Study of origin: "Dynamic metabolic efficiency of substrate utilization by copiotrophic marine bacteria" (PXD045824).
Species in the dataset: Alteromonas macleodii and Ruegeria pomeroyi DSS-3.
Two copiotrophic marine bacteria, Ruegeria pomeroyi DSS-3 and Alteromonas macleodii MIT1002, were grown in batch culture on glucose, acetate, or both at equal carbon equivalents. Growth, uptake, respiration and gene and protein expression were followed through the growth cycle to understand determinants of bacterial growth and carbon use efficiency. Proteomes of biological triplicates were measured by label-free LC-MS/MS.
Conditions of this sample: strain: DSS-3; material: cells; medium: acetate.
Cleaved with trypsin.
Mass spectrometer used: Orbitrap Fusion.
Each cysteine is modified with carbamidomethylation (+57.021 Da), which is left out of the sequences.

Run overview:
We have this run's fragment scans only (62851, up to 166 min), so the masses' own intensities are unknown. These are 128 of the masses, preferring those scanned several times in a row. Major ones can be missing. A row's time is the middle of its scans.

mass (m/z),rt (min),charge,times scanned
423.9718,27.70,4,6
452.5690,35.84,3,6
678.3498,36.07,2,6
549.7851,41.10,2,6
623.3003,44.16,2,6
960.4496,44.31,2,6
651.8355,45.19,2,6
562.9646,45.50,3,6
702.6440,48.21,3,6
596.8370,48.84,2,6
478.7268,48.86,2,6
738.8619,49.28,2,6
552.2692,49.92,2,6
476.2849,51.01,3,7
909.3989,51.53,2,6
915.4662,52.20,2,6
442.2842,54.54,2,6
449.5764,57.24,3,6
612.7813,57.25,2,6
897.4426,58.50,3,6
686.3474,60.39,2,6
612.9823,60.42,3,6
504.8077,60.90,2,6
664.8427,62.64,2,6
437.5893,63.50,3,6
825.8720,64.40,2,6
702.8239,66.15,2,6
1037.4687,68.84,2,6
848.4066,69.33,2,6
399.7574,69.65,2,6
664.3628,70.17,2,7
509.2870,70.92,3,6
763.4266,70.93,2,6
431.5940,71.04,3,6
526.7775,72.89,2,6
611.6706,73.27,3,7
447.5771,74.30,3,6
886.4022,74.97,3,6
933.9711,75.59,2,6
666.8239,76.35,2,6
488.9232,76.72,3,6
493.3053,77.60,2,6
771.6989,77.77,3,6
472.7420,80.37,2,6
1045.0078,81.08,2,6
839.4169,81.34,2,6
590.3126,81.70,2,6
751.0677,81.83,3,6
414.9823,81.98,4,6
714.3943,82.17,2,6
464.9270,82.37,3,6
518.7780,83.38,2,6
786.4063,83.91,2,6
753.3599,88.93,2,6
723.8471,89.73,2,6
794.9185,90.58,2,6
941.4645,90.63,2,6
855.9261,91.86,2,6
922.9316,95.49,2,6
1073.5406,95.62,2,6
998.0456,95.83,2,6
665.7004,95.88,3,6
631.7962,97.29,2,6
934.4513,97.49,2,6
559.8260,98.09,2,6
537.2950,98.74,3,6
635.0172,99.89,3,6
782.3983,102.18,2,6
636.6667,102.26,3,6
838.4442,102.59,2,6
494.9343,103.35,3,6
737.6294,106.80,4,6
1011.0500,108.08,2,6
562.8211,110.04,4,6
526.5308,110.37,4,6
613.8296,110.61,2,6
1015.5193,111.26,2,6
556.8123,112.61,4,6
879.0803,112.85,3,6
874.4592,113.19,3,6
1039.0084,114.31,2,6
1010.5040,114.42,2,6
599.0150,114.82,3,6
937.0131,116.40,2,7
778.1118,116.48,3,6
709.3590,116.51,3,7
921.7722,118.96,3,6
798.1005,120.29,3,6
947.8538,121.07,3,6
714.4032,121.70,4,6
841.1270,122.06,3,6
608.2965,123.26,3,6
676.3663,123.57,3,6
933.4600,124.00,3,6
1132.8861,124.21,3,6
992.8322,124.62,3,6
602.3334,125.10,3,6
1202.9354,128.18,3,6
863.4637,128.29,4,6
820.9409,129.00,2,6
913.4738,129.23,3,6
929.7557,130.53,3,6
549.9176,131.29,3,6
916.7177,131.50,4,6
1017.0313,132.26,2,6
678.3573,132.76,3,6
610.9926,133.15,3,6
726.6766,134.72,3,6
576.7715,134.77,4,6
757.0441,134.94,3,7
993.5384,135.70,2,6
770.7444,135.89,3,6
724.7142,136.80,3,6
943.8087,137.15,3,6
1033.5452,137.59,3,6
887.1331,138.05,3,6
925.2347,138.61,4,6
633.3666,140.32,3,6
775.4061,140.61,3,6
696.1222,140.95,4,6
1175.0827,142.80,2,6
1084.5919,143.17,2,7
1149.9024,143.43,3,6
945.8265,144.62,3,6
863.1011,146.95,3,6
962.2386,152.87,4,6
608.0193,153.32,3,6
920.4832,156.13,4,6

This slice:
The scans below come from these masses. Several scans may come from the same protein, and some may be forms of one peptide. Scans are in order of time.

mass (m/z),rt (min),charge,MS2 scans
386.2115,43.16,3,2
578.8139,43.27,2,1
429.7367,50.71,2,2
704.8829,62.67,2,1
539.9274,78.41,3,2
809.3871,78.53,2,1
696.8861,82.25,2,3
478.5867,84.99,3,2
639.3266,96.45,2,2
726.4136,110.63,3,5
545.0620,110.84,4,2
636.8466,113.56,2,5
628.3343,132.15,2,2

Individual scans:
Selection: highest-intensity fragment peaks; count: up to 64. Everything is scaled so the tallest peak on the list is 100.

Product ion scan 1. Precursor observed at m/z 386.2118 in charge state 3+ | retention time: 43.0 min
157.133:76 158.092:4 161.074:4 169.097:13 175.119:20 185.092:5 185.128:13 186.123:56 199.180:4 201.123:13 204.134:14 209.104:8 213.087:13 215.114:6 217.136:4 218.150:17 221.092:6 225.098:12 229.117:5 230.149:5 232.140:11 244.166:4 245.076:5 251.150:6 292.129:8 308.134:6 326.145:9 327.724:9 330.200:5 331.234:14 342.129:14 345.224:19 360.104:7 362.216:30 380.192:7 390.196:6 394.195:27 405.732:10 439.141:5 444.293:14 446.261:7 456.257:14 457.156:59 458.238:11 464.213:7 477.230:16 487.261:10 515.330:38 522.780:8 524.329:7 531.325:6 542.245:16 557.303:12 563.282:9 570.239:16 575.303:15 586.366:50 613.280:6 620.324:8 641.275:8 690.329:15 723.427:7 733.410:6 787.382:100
Top candidate: ALGKPDEDIAK
Confidence: confident
From: Putative NAD(P)H nitroreductase (SPO0935, Q5LUW7)
Peak labels: a2 (157.13) | b2 (185.13) | y2-NH3 (201.12) | y2 (218.15) | y3 (331.23) | internal PDE (342.13) | internal DED (360.10) | y7²⁺ (394.20) | y4 (446.26) | internal PDED (457.16) | y8²⁺ (458.24) | internal PDEDI (570.24) | y5 (575.30) | internal PDEDIA (641.28) | y6 (690.33) | y7 (787.38)
Another precursor seems to contribute: DGKYVLSGEGK, charge 3, m/z 384.87; its peaks: y2 (204.13) | y4 (390.20) | b4 (464.21) | y5 (477.23) | b5 (563.28)

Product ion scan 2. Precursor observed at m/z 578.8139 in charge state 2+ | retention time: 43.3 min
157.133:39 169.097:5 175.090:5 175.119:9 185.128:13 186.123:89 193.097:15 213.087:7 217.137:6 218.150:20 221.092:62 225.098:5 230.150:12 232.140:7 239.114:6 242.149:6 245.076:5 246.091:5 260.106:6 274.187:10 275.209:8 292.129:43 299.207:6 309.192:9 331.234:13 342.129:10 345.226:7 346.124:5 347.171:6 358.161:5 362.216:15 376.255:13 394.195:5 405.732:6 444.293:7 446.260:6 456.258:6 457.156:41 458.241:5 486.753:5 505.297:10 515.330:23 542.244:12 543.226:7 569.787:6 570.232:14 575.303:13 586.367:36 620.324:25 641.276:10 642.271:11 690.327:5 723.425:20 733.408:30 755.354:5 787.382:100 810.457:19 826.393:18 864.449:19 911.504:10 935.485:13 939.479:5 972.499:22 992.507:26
The same neutral mass as scan 1, in a different charge state and at about the same time. The peaks in common include that scan's y2, y3, y4, y5, y6, y7, y7²⁺ and y8²⁺.
Top candidate: ALGKPDEDIAK
Confidence: confident
From: Putative NAD(P)H nitroreductase (SPO0935, Q5LUW7)
Peak labels: a2 (157.13) | b2 (185.13) | y2 (218.15) | b3 (242.15) | internal LGK (299.21) | y3 (331.23) | internal PDE (342.13) | internal EDI (358.16) | y7²⁺ (394.20) | y4 (446.26) | internal PDED (457.16) | y8²⁺ (458.24) | y9²⁺ (486.75) | y5 (575.30) | internal PDEDIA (641.28) | y6 (690.33) | y7 (787.38) | b8 (826.39) | b9 (939.48) | y9 (972.50) | b10-H2O (992.51)
Another precursor seems to contribute: YGAMIDETKK, charge 2, m/z 578.29; its peaks: b2 (221.09) | y2 (275.21) | b3 (292.13) | y3 (376.26) | y4 (505.30) | y5 (620.32) | y6 (733.41) | y7 (864.45) | y8 (935.49)

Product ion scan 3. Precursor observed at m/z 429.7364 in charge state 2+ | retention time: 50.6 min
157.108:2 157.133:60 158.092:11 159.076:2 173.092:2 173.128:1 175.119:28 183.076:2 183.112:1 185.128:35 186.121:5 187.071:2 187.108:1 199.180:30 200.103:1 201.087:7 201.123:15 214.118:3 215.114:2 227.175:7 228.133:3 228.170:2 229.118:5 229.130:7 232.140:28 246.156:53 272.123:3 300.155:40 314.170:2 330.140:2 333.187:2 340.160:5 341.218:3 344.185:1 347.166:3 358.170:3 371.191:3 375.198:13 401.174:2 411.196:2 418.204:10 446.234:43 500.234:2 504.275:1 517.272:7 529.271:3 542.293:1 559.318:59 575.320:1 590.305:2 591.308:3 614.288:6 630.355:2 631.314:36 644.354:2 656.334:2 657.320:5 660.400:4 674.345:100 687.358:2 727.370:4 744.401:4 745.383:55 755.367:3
Top candidate: LADLAEAR
Confidence: confident
From: Putative NAD(P)H nitroreductase (SPO0935, Q5LUW7)
Peak labels: y1-H2O (157.11) | a2 (157.13) | y1-NH3 (158.09) | internal AD-CO (159.08) | internal AE-CO (173.09) | y1 (175.12) | internal AE-H2O (183.08) | b2 (185.13) | internal AD (187.07) | internal AE (201.09) | internal DL-CO (201.12) | internal DL (229.12) | y2-NH3 (229.13) | y2 (246.16) | internal AEA (272.12) | b3 (300.16) | internal LAE (314.17) | y3-NH3 (358.17) | internal ADLA (371.19) | y3 (375.20) | y4 (446.23) | y5-NH3 (542.29) | y5 (559.32) | y6-H2O (656.33) | y6-NH3 (657.32) | y6 (674.35) | y7-H2O (727.37) | y7 (745.38)
Another precursor seems to contribute: LINVADGR, charge 2, m/z 429.25; its peaks: b2 (227.18) | y2 (232.14) | b3 (341.22) | y3 (347.17) | y4 (418.20) | y5 (517.27) | y6 (631.31) | y7 (744.40)

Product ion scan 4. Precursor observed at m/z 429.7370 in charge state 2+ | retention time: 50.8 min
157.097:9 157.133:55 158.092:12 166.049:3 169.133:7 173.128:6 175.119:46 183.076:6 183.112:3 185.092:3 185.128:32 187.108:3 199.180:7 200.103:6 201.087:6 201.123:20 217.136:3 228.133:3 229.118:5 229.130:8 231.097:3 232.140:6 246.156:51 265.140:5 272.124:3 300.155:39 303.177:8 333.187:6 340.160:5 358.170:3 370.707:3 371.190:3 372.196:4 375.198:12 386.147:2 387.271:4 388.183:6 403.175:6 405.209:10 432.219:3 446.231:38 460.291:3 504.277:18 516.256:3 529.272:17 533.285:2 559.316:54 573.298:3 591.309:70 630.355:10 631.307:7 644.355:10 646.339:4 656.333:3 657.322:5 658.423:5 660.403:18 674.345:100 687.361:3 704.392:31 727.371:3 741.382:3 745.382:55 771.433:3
Same precursor as scan 3 and at about the same time. Recurring here: scan 3's b3, y1, y2, y3, y4, y5, y6 and y7.
Top candidate: LADLAEAR
Confidence: confident
From: Putative NAD(P)H nitroreductase (SPO0935, Q5LUW7)
Peak labels: a2 (157.13) | y1-NH3 (158.09) | y1 (175.12) | internal AE-H2O (183.08) | b2 (185.13) | internal AE (201.09) | internal DL-CO (201.12) | internal DL (229.12) | y2-NH3 (229.13) | y2 (246.16) | internal AEA (272.12) | b3 (300.16) | y3-NH3 (358.17) | internal ADLA (371.19) | y3 (375.20) | y4 (446.23) | y5 (559.32) | y6-H2O (656.33) | y6-NH3 (657.32) | y6 (674.35) | y7-H2O (727.37) | y7 (745.38)

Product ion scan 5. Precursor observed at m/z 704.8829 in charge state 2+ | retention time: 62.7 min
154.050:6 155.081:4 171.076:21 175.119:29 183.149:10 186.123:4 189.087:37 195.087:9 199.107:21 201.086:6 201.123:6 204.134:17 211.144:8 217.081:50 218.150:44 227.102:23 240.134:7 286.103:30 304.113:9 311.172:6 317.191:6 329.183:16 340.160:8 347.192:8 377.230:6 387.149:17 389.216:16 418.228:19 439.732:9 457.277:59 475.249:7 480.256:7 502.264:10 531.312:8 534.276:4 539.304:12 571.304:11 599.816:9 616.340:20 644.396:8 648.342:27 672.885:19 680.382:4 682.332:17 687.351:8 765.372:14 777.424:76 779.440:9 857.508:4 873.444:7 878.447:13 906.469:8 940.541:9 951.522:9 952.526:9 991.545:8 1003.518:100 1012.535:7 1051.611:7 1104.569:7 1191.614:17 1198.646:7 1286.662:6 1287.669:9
Top candidate: LPGHM(+15.99)NVLLAEAK
Confidence: confident
From: NAD(P) transhydrogenase subunit beta (pntB, Q5LPM9)
Peak labels: a2 (183.15) | y2-NH3 (201.12) | b2 (211.14) | y2 (218.15) | y3-H2O (329.18) | y3 (347.19) | y4 (418.23) | b8²⁺ (439.73) | y5 (531.31) | y10-CH4SO²⁺ (539.30) | y10²⁺ (571.30) | y11²⁺ (599.82) | y12-CH4SO²⁺ (616.34) | y6 (644.40) | y12²⁺ (648.34) | p-CH4SO²⁺ (672.89) | b7 (765.37) | y8 (857.51) | b8 (878.45) | y9-CH4SO (940.54) | b9 (991.55) | b11 (1191.61)
Another precursor seems to contribute: SESTPEPSLYAAR, charge 2, m/z 704.34; its peaks: y1 (175.12) | b2 (217.08) | b3 (304.11) | y3 (317.19) | y4 (480.26) | y7 (777.42) | y8 (906.47) | y9 (1003.52) | y10 (1104.57)

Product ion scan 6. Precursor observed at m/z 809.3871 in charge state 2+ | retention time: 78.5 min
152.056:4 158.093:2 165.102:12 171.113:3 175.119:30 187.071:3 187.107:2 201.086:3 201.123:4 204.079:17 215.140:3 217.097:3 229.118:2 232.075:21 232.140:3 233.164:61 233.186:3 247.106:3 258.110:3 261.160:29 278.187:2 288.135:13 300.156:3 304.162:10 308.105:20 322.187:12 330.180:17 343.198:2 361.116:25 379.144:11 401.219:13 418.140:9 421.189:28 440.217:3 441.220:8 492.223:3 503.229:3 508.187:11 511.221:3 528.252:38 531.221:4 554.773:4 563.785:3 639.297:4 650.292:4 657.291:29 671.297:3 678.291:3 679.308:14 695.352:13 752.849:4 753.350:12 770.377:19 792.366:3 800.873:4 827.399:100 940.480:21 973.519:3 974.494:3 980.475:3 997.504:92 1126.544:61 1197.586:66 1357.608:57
Top candidate: IFCAEGLGLESHER
Confidence: confident
From: Putative NAD(P)H nitroreductase (SPO0935, Q5LUW7)
Peak labels: y1-NH3 (158.09) | internal GL (171.11) | y1 (175.12) | internal EG (187.07) | internal AE (201.09) | internal CA-CO (204.08) | internal CA (232.08) | a2 (233.16) | internal AEG (258.11) | b2 (261.16) | internal EGL (300.16) | y2 (304.16) | internal FC (308.11) | internal CAE (361.12) | internal FCA (379.14) | internal CAEG (418.14) | b3 (421.19) | y3 (441.22) | b4 (492.22) | internal FCAE (508.19) | y4-NH3 (511.22) | y4 (528.25) | y10-H2O²⁺ (554.77) | y10²⁺ (563.79) | a6 (650.29) | y5 (657.29) | b6 (678.29) | y12²⁺ (679.31) | y13²⁺ (752.85) | y6-NH3 (753.35) | y6 (770.38) | p-NH3²⁺ (800.87) | y7 (827.40) | y8 (940.48) | y9-NH3 (980.48) | y9 (997.50) | y10 (1126.54) | y11 (1197.59) | y12 (1357.61)

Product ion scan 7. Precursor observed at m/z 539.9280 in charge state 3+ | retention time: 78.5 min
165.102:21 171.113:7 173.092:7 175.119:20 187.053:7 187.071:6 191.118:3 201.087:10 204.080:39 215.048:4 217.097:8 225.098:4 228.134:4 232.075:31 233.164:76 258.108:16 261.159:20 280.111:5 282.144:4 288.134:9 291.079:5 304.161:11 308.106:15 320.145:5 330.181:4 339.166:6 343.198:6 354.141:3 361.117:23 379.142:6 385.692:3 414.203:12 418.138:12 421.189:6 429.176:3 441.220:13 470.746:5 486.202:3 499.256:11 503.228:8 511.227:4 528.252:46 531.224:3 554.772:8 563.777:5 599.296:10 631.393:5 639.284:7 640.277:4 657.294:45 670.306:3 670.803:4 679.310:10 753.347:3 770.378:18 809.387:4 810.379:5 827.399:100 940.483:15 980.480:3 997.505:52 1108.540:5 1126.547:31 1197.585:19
The same neutral mass as scan 6, in a different charge state and at about the same time. Shared peaks include that scan's y6, y7, y8, y9, y10, y10²⁺, y11 and y12²⁺.
Top candidate: IFCAEGLGLESHER
Confidence: confident
From: Putative NAD(P)H nitroreductase (SPO0935, Q5LUW7)
Peak labels: internal GL (171.11) | internal AE-CO (173.09) | y1 (175.12) | internal EG (187.07) | internal AE (201.09) | internal CA-CO (204.08) | internal SH (225.10) | internal GLG (228.13) | internal CA (232.08) | a2 (233.16) | internal AEG (258.11) | b2 (261.16) | internal FC-CO (280.11) | y2 (304.16) | internal FC (308.11) | y5-H2O²⁺ (320.15) | internal ESH (354.14) | internal CAE (361.12) | internal FCA (379.14) | y6²⁺ (385.69) | y7²⁺ (414.20) | internal CAEG (418.14) | b3 (421.19) | y3 (441.22) | y8²⁺ (470.75) | y9²⁺ (499.26) | y4-NH3 (511.23) | y4 (528.25) | y10-H2O²⁺ (554.77) | y10²⁺ (563.78) | y11²⁺ (599.30) | y5-H2O (639.28) | y5 (657.29) | y12-H2O²⁺ (670.31) | y12-NH3²⁺ (670.80) | y12²⁺ (679.31) | y6-NH3 (753.35) | y6 (770.38) | y7-H2O (809.39) | y7-NH3 (810.38) | y7 (827.40) | y8 (940.48) | y9-NH3 (980.48) | y9 (997.51) | y10-H2O (1108.54) | y10 (1126.55) | y11 (1197.59)

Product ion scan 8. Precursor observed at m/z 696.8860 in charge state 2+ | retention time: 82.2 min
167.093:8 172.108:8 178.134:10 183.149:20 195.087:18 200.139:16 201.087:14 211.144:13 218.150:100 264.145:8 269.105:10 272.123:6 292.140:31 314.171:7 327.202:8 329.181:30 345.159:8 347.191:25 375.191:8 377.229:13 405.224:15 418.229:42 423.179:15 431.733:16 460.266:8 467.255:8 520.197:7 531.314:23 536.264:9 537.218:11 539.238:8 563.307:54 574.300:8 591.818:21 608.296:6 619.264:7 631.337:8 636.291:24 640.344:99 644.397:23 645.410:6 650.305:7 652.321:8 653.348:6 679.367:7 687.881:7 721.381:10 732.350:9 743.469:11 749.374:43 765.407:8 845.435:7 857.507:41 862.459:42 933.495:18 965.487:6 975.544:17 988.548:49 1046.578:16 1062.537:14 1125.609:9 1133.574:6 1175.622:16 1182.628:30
Relative to scan 5, this peptide measures about 15.99 Da lighter. The peaks in common include that scan's b2, y2, y3, y4, y5, y6 and y8. Moved by the same mass, divided by the ion's charge: that scan's b7 to 749.37, b8 to 862.46, b8²⁺ to 431.73, b9 to 975.54, b11 to 1175.62.
Top candidate: LPGHMNVLLAEAK
Confidence: confident
From: NAD(P) transhydrogenase subunit beta (pntB, Q5LPM9)
Peak labels: internal GH-CO (167.09) | a2 (183.15) | internal GH (195.09) | y2-H2O (200.14) | internal AE (201.09) | b2 (211.14) | y2 (218.15) | internal HM (269.11) | internal AEA (272.12) | internal PGH (292.14) | internal LAE (314.17) | internal NVL (327.20) | y3-H2O (329.18) | internal MNV (345.16) | y3 (347.19) | b7²⁺ (375.19) | a4 (377.23) | b4 (405.22) | y4 (418.23) | internal PGHM (423.18) | b8²⁺ (431.73) | y5 (531.31) | b5 (536.26) | y10²⁺ (563.31) | y11²⁺ (591.82) | y12-H2O²⁺ (631.34) | internal PGHMNV (636.29) | y12²⁺ (640.34) | y6 (644.40) | b6 (650.31) | p-H2O²⁺ (687.88) | a7 (721.38) | b7-NH3 (732.35) | y7 (743.47) | b7 (749.37) | b8-NH3 (845.44) | y8 (857.51) | b8 (862.46) | b9 (975.54) | y9 (988.55) | b10 (1046.58) | y10 (1125.61) | b11 (1175.62) | y11 (1182.63)

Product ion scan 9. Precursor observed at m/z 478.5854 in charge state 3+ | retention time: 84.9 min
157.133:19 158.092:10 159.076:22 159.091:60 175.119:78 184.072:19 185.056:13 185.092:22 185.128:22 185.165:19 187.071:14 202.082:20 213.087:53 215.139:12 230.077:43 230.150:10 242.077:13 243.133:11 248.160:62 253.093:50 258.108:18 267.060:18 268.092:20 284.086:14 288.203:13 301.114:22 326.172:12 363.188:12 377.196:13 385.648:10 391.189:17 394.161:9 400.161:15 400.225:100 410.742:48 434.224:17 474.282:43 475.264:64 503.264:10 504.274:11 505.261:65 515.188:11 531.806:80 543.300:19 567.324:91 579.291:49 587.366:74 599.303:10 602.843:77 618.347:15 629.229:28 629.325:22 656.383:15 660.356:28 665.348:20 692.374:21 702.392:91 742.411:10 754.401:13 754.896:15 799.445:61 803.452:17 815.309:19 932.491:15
Top candidate: NDAALEFLQTRR
Confidence: confident
From: Putative NAD(P)H nitroreductase (SPO0935, Q5LUW7)
Peak labels: y1-NH3 (158.09) | y1 (175.12) | a2 (202.08) | b2 (230.08) | internal DAA (258.11) | b3-NH3 (284.09) | b3 (301.11) | y6²⁺ (410.74) | y7²⁺ (475.26) | y8²⁺ (531.81) | y4-NH3 (543.30) | y9²⁺ (567.32) | y10²⁺ (602.84) | y5-NH3 (656.38) | y11²⁺ (660.36) | y6-NH3 (803.45) | y7-NH3 (932.49)
Another precursor seems to contribute: SAPDIWLR, charge 2, m/z 479.26; its peaks: b2 (159.08) | y2 (288.20) | y3 (474.28) | y4 (587.37) | y5 (702.39) | y6 (799.45)

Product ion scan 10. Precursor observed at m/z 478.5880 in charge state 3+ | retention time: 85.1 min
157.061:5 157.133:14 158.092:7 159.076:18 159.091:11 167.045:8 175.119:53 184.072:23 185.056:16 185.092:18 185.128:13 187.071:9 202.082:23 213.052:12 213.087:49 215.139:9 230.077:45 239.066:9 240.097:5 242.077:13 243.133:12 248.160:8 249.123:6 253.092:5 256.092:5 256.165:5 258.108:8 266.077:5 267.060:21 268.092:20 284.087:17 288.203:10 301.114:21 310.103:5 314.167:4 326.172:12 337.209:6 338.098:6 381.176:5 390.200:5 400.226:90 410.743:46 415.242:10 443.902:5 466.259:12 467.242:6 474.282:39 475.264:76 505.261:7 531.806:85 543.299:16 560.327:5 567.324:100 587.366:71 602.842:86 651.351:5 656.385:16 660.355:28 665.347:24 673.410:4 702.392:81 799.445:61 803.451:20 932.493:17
The same precursor as scan 9 and at about the same time. Shared peaks include that scan's b3, y1, y6²⁺, y7²⁺, y8²⁺, y9²⁺, y10²⁺ and y11²⁺.
Top candidate: NDAALEFLQTRR
Confidence: confident
From: Putative NAD(P)H nitroreductase (SPO0935, Q5LUW7)
Peak labels: internal AL-CO (157.13) | y1-NH3 (158.09) | y1 (175.12) | internal AL (185.13) | internal DA (187.07) | a2 (202.08) | b2-NH3 (213.05) | internal LE-CO (215.14) | b2 (230.08) | internal LE (243.13) | internal AAL (256.17) | internal DAA (258.11) | b3-NH3 (284.09) | b3 (301.11) | y5²⁺ (337.21) | internal LEF (390.20) | y6²⁺ (410.74) | y3-NH3 (415.24) | y7-H2O²⁺ (466.26) | y7²⁺ (475.26) | y8²⁺ (531.81) | y4-NH3 (543.30) | y4 (560.33) | y9²⁺ (567.32) | y10²⁺ (602.84) | y11-H2O²⁺ (651.35) | y5-NH3 (656.39) | y11²⁺ (660.36) | y5 (673.41) | y6-NH3 (803.45) | y7-NH3 (932.49)
Another precursor seems to contribute: SAPDIWLR, charge 2, m/z 479.26; its peaks: b2 (159.08) | y2 (288.20) | y3 (474.28) | y4 (587.37) | y5 (702.39) | y6 (799.45)

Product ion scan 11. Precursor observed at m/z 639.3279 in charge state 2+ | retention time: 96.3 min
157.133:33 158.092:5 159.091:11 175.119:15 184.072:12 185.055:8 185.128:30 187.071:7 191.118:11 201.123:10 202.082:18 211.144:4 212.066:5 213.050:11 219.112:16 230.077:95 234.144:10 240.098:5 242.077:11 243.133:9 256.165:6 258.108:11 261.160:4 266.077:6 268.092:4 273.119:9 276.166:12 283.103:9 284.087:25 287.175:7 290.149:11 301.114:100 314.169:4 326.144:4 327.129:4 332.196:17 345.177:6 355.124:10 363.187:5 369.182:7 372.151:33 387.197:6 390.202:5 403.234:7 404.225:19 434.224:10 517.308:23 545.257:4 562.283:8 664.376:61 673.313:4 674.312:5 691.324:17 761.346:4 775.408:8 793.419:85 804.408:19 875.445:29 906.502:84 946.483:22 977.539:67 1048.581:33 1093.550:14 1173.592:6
Compared with scan 9, this peptide measures about 156.09 Da lighter. The peaks in common include that scan's b2, b3 and y1.
Top candidate: NDAALEFLQTR
Confidence: confident
From: Putative NAD(P)H nitroreductase (SPO0935, Q5LUW7)
Peak labels: internal AL-CO (157.13) | y1-NH3 (158.09) | y1 (175.12) | internal AL (185.13) | internal DA (187.07) | a2 (202.08) | b2-H2O (212.07) | b2-NH3 (213.05) | b2 (230.08) | internal LE (243.13) | internal AAL (256.17) | internal DAA (258.11) | internal FL (261.16) | a3 (273.12) | y2 (276.17) | b3-H2O (283.10) | b3-NH3 (284.09) | b3 (301.11) | internal ALE (314.17) | b4-NH3 (355.12) | b4 (372.15) | y3-NH3 (387.20) | internal LEF (390.20) | y3 (404.23) | y4 (517.31) | y5 (664.38) | b7 (761.35) | y6-H2O (775.41) | y6 (793.42) | y7 (906.50) | y8 (977.54) | y9 (1048.58)

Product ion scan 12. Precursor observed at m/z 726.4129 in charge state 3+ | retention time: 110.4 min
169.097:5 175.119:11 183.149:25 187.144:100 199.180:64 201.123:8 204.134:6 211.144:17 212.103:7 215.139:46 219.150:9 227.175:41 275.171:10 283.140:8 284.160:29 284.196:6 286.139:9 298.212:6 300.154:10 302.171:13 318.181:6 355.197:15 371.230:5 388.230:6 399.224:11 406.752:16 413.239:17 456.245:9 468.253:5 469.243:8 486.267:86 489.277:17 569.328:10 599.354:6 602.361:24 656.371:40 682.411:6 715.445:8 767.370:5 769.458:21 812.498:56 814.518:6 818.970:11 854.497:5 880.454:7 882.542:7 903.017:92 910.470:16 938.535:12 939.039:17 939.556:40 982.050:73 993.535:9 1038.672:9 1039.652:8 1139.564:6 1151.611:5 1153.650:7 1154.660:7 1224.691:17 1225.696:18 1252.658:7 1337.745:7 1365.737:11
Top candidate: TLSAPAPSREELLPILTAAAR
Confidence: confident
From: Putative NAD(P)H nitroreductase (SPO0935, Q5LUW7)
Peak labels: internal AP (169.10) | y1 (175.12) | internal LP-CO (183.15) | a2 (187.14) | internal LL-CO (199.18) | internal LS (201.12) | internal LP (211.14) | b2 (215.14) | internal LL (227.18) | b3-H2O (284.16) | b3 (302.17) | b4-H2O (355.20) | y4 (388.23) | y8²⁺ (406.75) | y5 (489.28) | y6 (602.36) | y7 (715.45) | y8 (812.50) | y15²⁺ (818.97) | y16²⁺ (854.50) | y17²⁺ (903.02) | y18²⁺ (938.54) | y18²⁺+i (939.04) | y19²⁺ (982.05) | y10 (1038.67) | b11 (1139.56) | b12 (1252.66) | a13 (1337.75) | b13 (1365.74)

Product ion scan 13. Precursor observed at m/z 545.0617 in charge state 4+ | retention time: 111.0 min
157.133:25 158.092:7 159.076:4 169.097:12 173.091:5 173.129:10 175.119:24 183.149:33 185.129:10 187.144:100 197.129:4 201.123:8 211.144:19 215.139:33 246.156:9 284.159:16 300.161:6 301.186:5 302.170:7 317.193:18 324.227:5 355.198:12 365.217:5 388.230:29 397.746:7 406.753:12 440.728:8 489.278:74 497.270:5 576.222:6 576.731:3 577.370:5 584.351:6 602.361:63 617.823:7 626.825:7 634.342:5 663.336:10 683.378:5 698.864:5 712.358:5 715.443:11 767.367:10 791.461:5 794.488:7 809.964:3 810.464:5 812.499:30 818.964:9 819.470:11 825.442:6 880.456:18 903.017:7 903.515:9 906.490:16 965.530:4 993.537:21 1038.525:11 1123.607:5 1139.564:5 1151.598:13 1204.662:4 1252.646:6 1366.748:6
The same neutral mass as scan 12, in a different charge state. Recurring here: that scan's y4, y5, y6, y7, y8, y8²⁺, y15²⁺ and y17²⁺.
Top candidate: TLSAPAPSREELLPILTAAAR
Confidence: confident
From: Putative NAD(P)H nitroreductase (SPO0935, Q5LUW7)
Peak labels: y1-NH3 (158.09) | internal SA (159.08) | internal AP (169.10) | internal TA (173.09) | internal LS-CO (173.13) | y1 (175.12) | internal LP-CO (183.15) | a2 (187.14) | b2-H2O (197.13) | internal LS (201.12) | internal LP (211.14) | b2 (215.14) | y2 (246.16) | b3-H2O (284.16) | b3 (302.17) | y3 (317.19) | internal LLP (324.23) | b4-H2O (355.20) | y4 (388.23) | y8-H2O²⁺ (397.75) | y8²⁺ (406.75) | y5 (489.28) | y11²⁺ (584.35) | y6 (602.36) | b12-H2O²⁺ (617.82) | b12²⁺ (626.83) | b13²⁺ (683.38) | internal PSREEL (712.36) | y7 (715.44) | y8-H2O (794.49) | y15-H2O²⁺ (809.96) | y15-NH3²⁺ (810.46) | y8 (812.50) | y15²⁺ (818.96) | y15²⁺+i (819.47) | y17²⁺ (903.02) | y17²⁺+i (903.52) | b20-NH3²⁺ (993.54) | b11 (1139.56) | b12 (1252.65)

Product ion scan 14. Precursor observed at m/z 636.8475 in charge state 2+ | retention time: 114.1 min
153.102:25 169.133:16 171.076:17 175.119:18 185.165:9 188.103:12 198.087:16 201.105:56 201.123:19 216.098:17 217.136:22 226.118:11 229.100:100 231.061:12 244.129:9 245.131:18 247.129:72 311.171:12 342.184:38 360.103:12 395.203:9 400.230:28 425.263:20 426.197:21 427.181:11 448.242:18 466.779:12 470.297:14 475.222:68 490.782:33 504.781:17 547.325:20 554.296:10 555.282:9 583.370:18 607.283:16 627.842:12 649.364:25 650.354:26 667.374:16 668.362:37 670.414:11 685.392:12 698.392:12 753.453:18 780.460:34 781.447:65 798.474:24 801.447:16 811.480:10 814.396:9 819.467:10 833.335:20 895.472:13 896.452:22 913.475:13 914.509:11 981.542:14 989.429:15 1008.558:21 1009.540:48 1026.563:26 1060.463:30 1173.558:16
Top candidate: QSLDKLLPMID
Confidence: fairly confident
From: NAD(P) transhydrogenase subunit beta (pntB, Q5LPM9)
Peak labels: a2 (188.10) | b2-H2O (198.09) | internal PM-CO (201.11) | internal SL (201.12) | b2 (216.10) | internal MI-CO (217.14) | internal PM (229.10) | internal DK (244.13) | internal MI (245.13) | y2 (247.13) | b3-H2O (311.17) | internal LPM (342.18) | b4-H2O (426.20) | b4-NH3 (427.18) | internal LDKL (470.30) | y4 (475.22) | b9-H2O²⁺ (504.78) | b5-H2O (554.30) | b5-NH3 (555.28) | p-H2O²⁺ (627.84) | b6-H2O (667.37) | b6-NH3 (668.36) | b6 (685.39) | b7-H2O (780.46) | b7-NH3 (781.45) | b7 (798.47) | y7-H2O (811.48) | b9-H2O (1008.56) | b9-NH3 (1009.54) | b9 (1026.56)

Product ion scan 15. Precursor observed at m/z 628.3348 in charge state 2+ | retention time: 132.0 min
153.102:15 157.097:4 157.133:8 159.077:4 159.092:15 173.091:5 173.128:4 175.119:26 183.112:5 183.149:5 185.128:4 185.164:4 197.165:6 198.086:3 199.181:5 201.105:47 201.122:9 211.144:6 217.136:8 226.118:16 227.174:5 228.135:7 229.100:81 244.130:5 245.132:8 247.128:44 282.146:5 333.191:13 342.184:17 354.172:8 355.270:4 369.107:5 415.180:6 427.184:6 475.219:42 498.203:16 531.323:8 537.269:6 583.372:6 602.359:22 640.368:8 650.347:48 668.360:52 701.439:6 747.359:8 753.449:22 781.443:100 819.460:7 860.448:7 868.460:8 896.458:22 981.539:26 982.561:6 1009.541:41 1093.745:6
Relative to scan 14, this peptide measures about 17.03 Da lighter. Recurring here: that scan's y2 and y4. Moved by the same mass: that scan's b6 to 668.36, b7 to 781.44, b9 to 1009.54.
Top candidate: (-17.03)-QSLDKLLPMID
Confidence: fairly confident
From: NAD(P) transhydrogenase subunit beta (pntB, Q5LPM9)
Peak labels: y2 (247.13) | internal LPM (342.18) | internal KLL (355.27) | b4 (427.18) | y4 (475.22) | b5-H2O (537.27) | a6 (640.37) | b6-H2O (650.35) | b6 (668.36) | a7 (753.45) | b7 (781.44) | a9 (981.54) | b9 (1009.54)

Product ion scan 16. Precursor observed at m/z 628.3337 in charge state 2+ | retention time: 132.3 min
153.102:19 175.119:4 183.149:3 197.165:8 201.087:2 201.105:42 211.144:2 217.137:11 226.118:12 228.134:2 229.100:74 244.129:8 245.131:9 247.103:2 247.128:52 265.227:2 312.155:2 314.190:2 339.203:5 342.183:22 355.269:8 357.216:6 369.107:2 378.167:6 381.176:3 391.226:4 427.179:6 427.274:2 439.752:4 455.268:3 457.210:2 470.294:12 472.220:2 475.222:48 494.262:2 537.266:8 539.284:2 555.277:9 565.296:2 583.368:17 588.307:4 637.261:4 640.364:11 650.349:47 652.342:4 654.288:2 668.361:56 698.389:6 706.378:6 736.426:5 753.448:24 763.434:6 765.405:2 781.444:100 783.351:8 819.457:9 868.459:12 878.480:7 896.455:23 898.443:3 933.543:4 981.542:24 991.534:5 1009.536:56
The same precursor as scan 15 and at about the same time. The peaks in common include scan 15's b4, b6, b7, b9, y2 and y4.
Top candidate: (-17.03)-QSLDKLLPMID
Confidence: confident
From: NAD(P) transhydrogenase subunit beta (pntB, Q5LPM9)
Peak labels: internal LP-CO (183.15) | internal PM-CO (201.11) | internal LP (211.14) | internal MI-CO (217.14) | internal PM (229.10) | internal DK (244.13) | internal MI (245.13) | y2 (247.13) | b3 (312.16) | internal LPM (342.18) | internal KLL (355.27) | internal LDK (357.22) | y3 (378.17) | b7²⁺ (391.23) | b4 (427.18) | b8²⁺ (439.75) | internal LLPM (455.27) | y4-H2O (457.21) | internal LDKL (470.29) | y4 (475.22) | b5-H2O (537.27) | b5 (555.28) | y5 (588.31) | a6 (640.36) | b6-H2O (650.35) | b6 (668.36) | a7 (753.45) | b7-H2O (763.43) | b7 (781.44) | a9 (981.54) | b9-H2O (991.53) | b9 (1009.54)

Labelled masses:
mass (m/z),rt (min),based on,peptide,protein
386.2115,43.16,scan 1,ALGKPDEDIAK,Putative NAD(P)H nitroreductase (Q5LUW7)
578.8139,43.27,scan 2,ALGKPDEDIAK,Putative NAD(P)H nitroreductase (Q5LUW7)
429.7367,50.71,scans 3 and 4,LADLAEAR,Putative NAD(P)H nitroreductase (Q5LUW7)
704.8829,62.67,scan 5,LPGHM(+15.99)NVLLAEAK,pntB
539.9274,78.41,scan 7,IFCAEGLGLESHER,Putative NAD(P)H nitroreductase (Q5LUW7)
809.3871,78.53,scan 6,IFCAEGLGLESHER,Putative NAD(P)H nitroreductase (Q5LUW7)
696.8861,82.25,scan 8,LPGHMNVLLAEAK,pntB
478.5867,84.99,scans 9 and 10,NDAALEFLQTRR,Putative NAD(P)H nitroreductase (Q5LUW7)
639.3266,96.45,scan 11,NDAALEFLQTR,Putative NAD(P)H nitroreductase (Q5LUW7)
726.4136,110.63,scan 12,TLSAPAPSREELLPILTAAAR,Putative NAD(P)H nitroreductase (Q5LUW7)
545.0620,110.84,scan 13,TLSAPAPSREELLPILTAAAR,Putative NAD(P)H nitroreductase (Q5LUW7)
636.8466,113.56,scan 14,QSLDKLLPMID,pntB
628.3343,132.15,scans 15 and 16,(-17.03)-QSLDKLLPMID,pntB

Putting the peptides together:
- Scans 1, 2, 3, 4, 6, 7, 9, 10, 11, 12 and 13: 6 peptides of Putative NAD(P)H nitroreductase (SPO0935, Q5LUW7). These scans cover residues 5-16, 22-42, 65-72, 75-85 and 148-161 of its 192 residues.
- Scans 5, 8, 14, 15 and 16: 2 peptides of NAD(P) transhydrogenase subunit beta (pntB, Q5LPM9). These scans cover residues 365-377 and 467-477 of its 477 residues.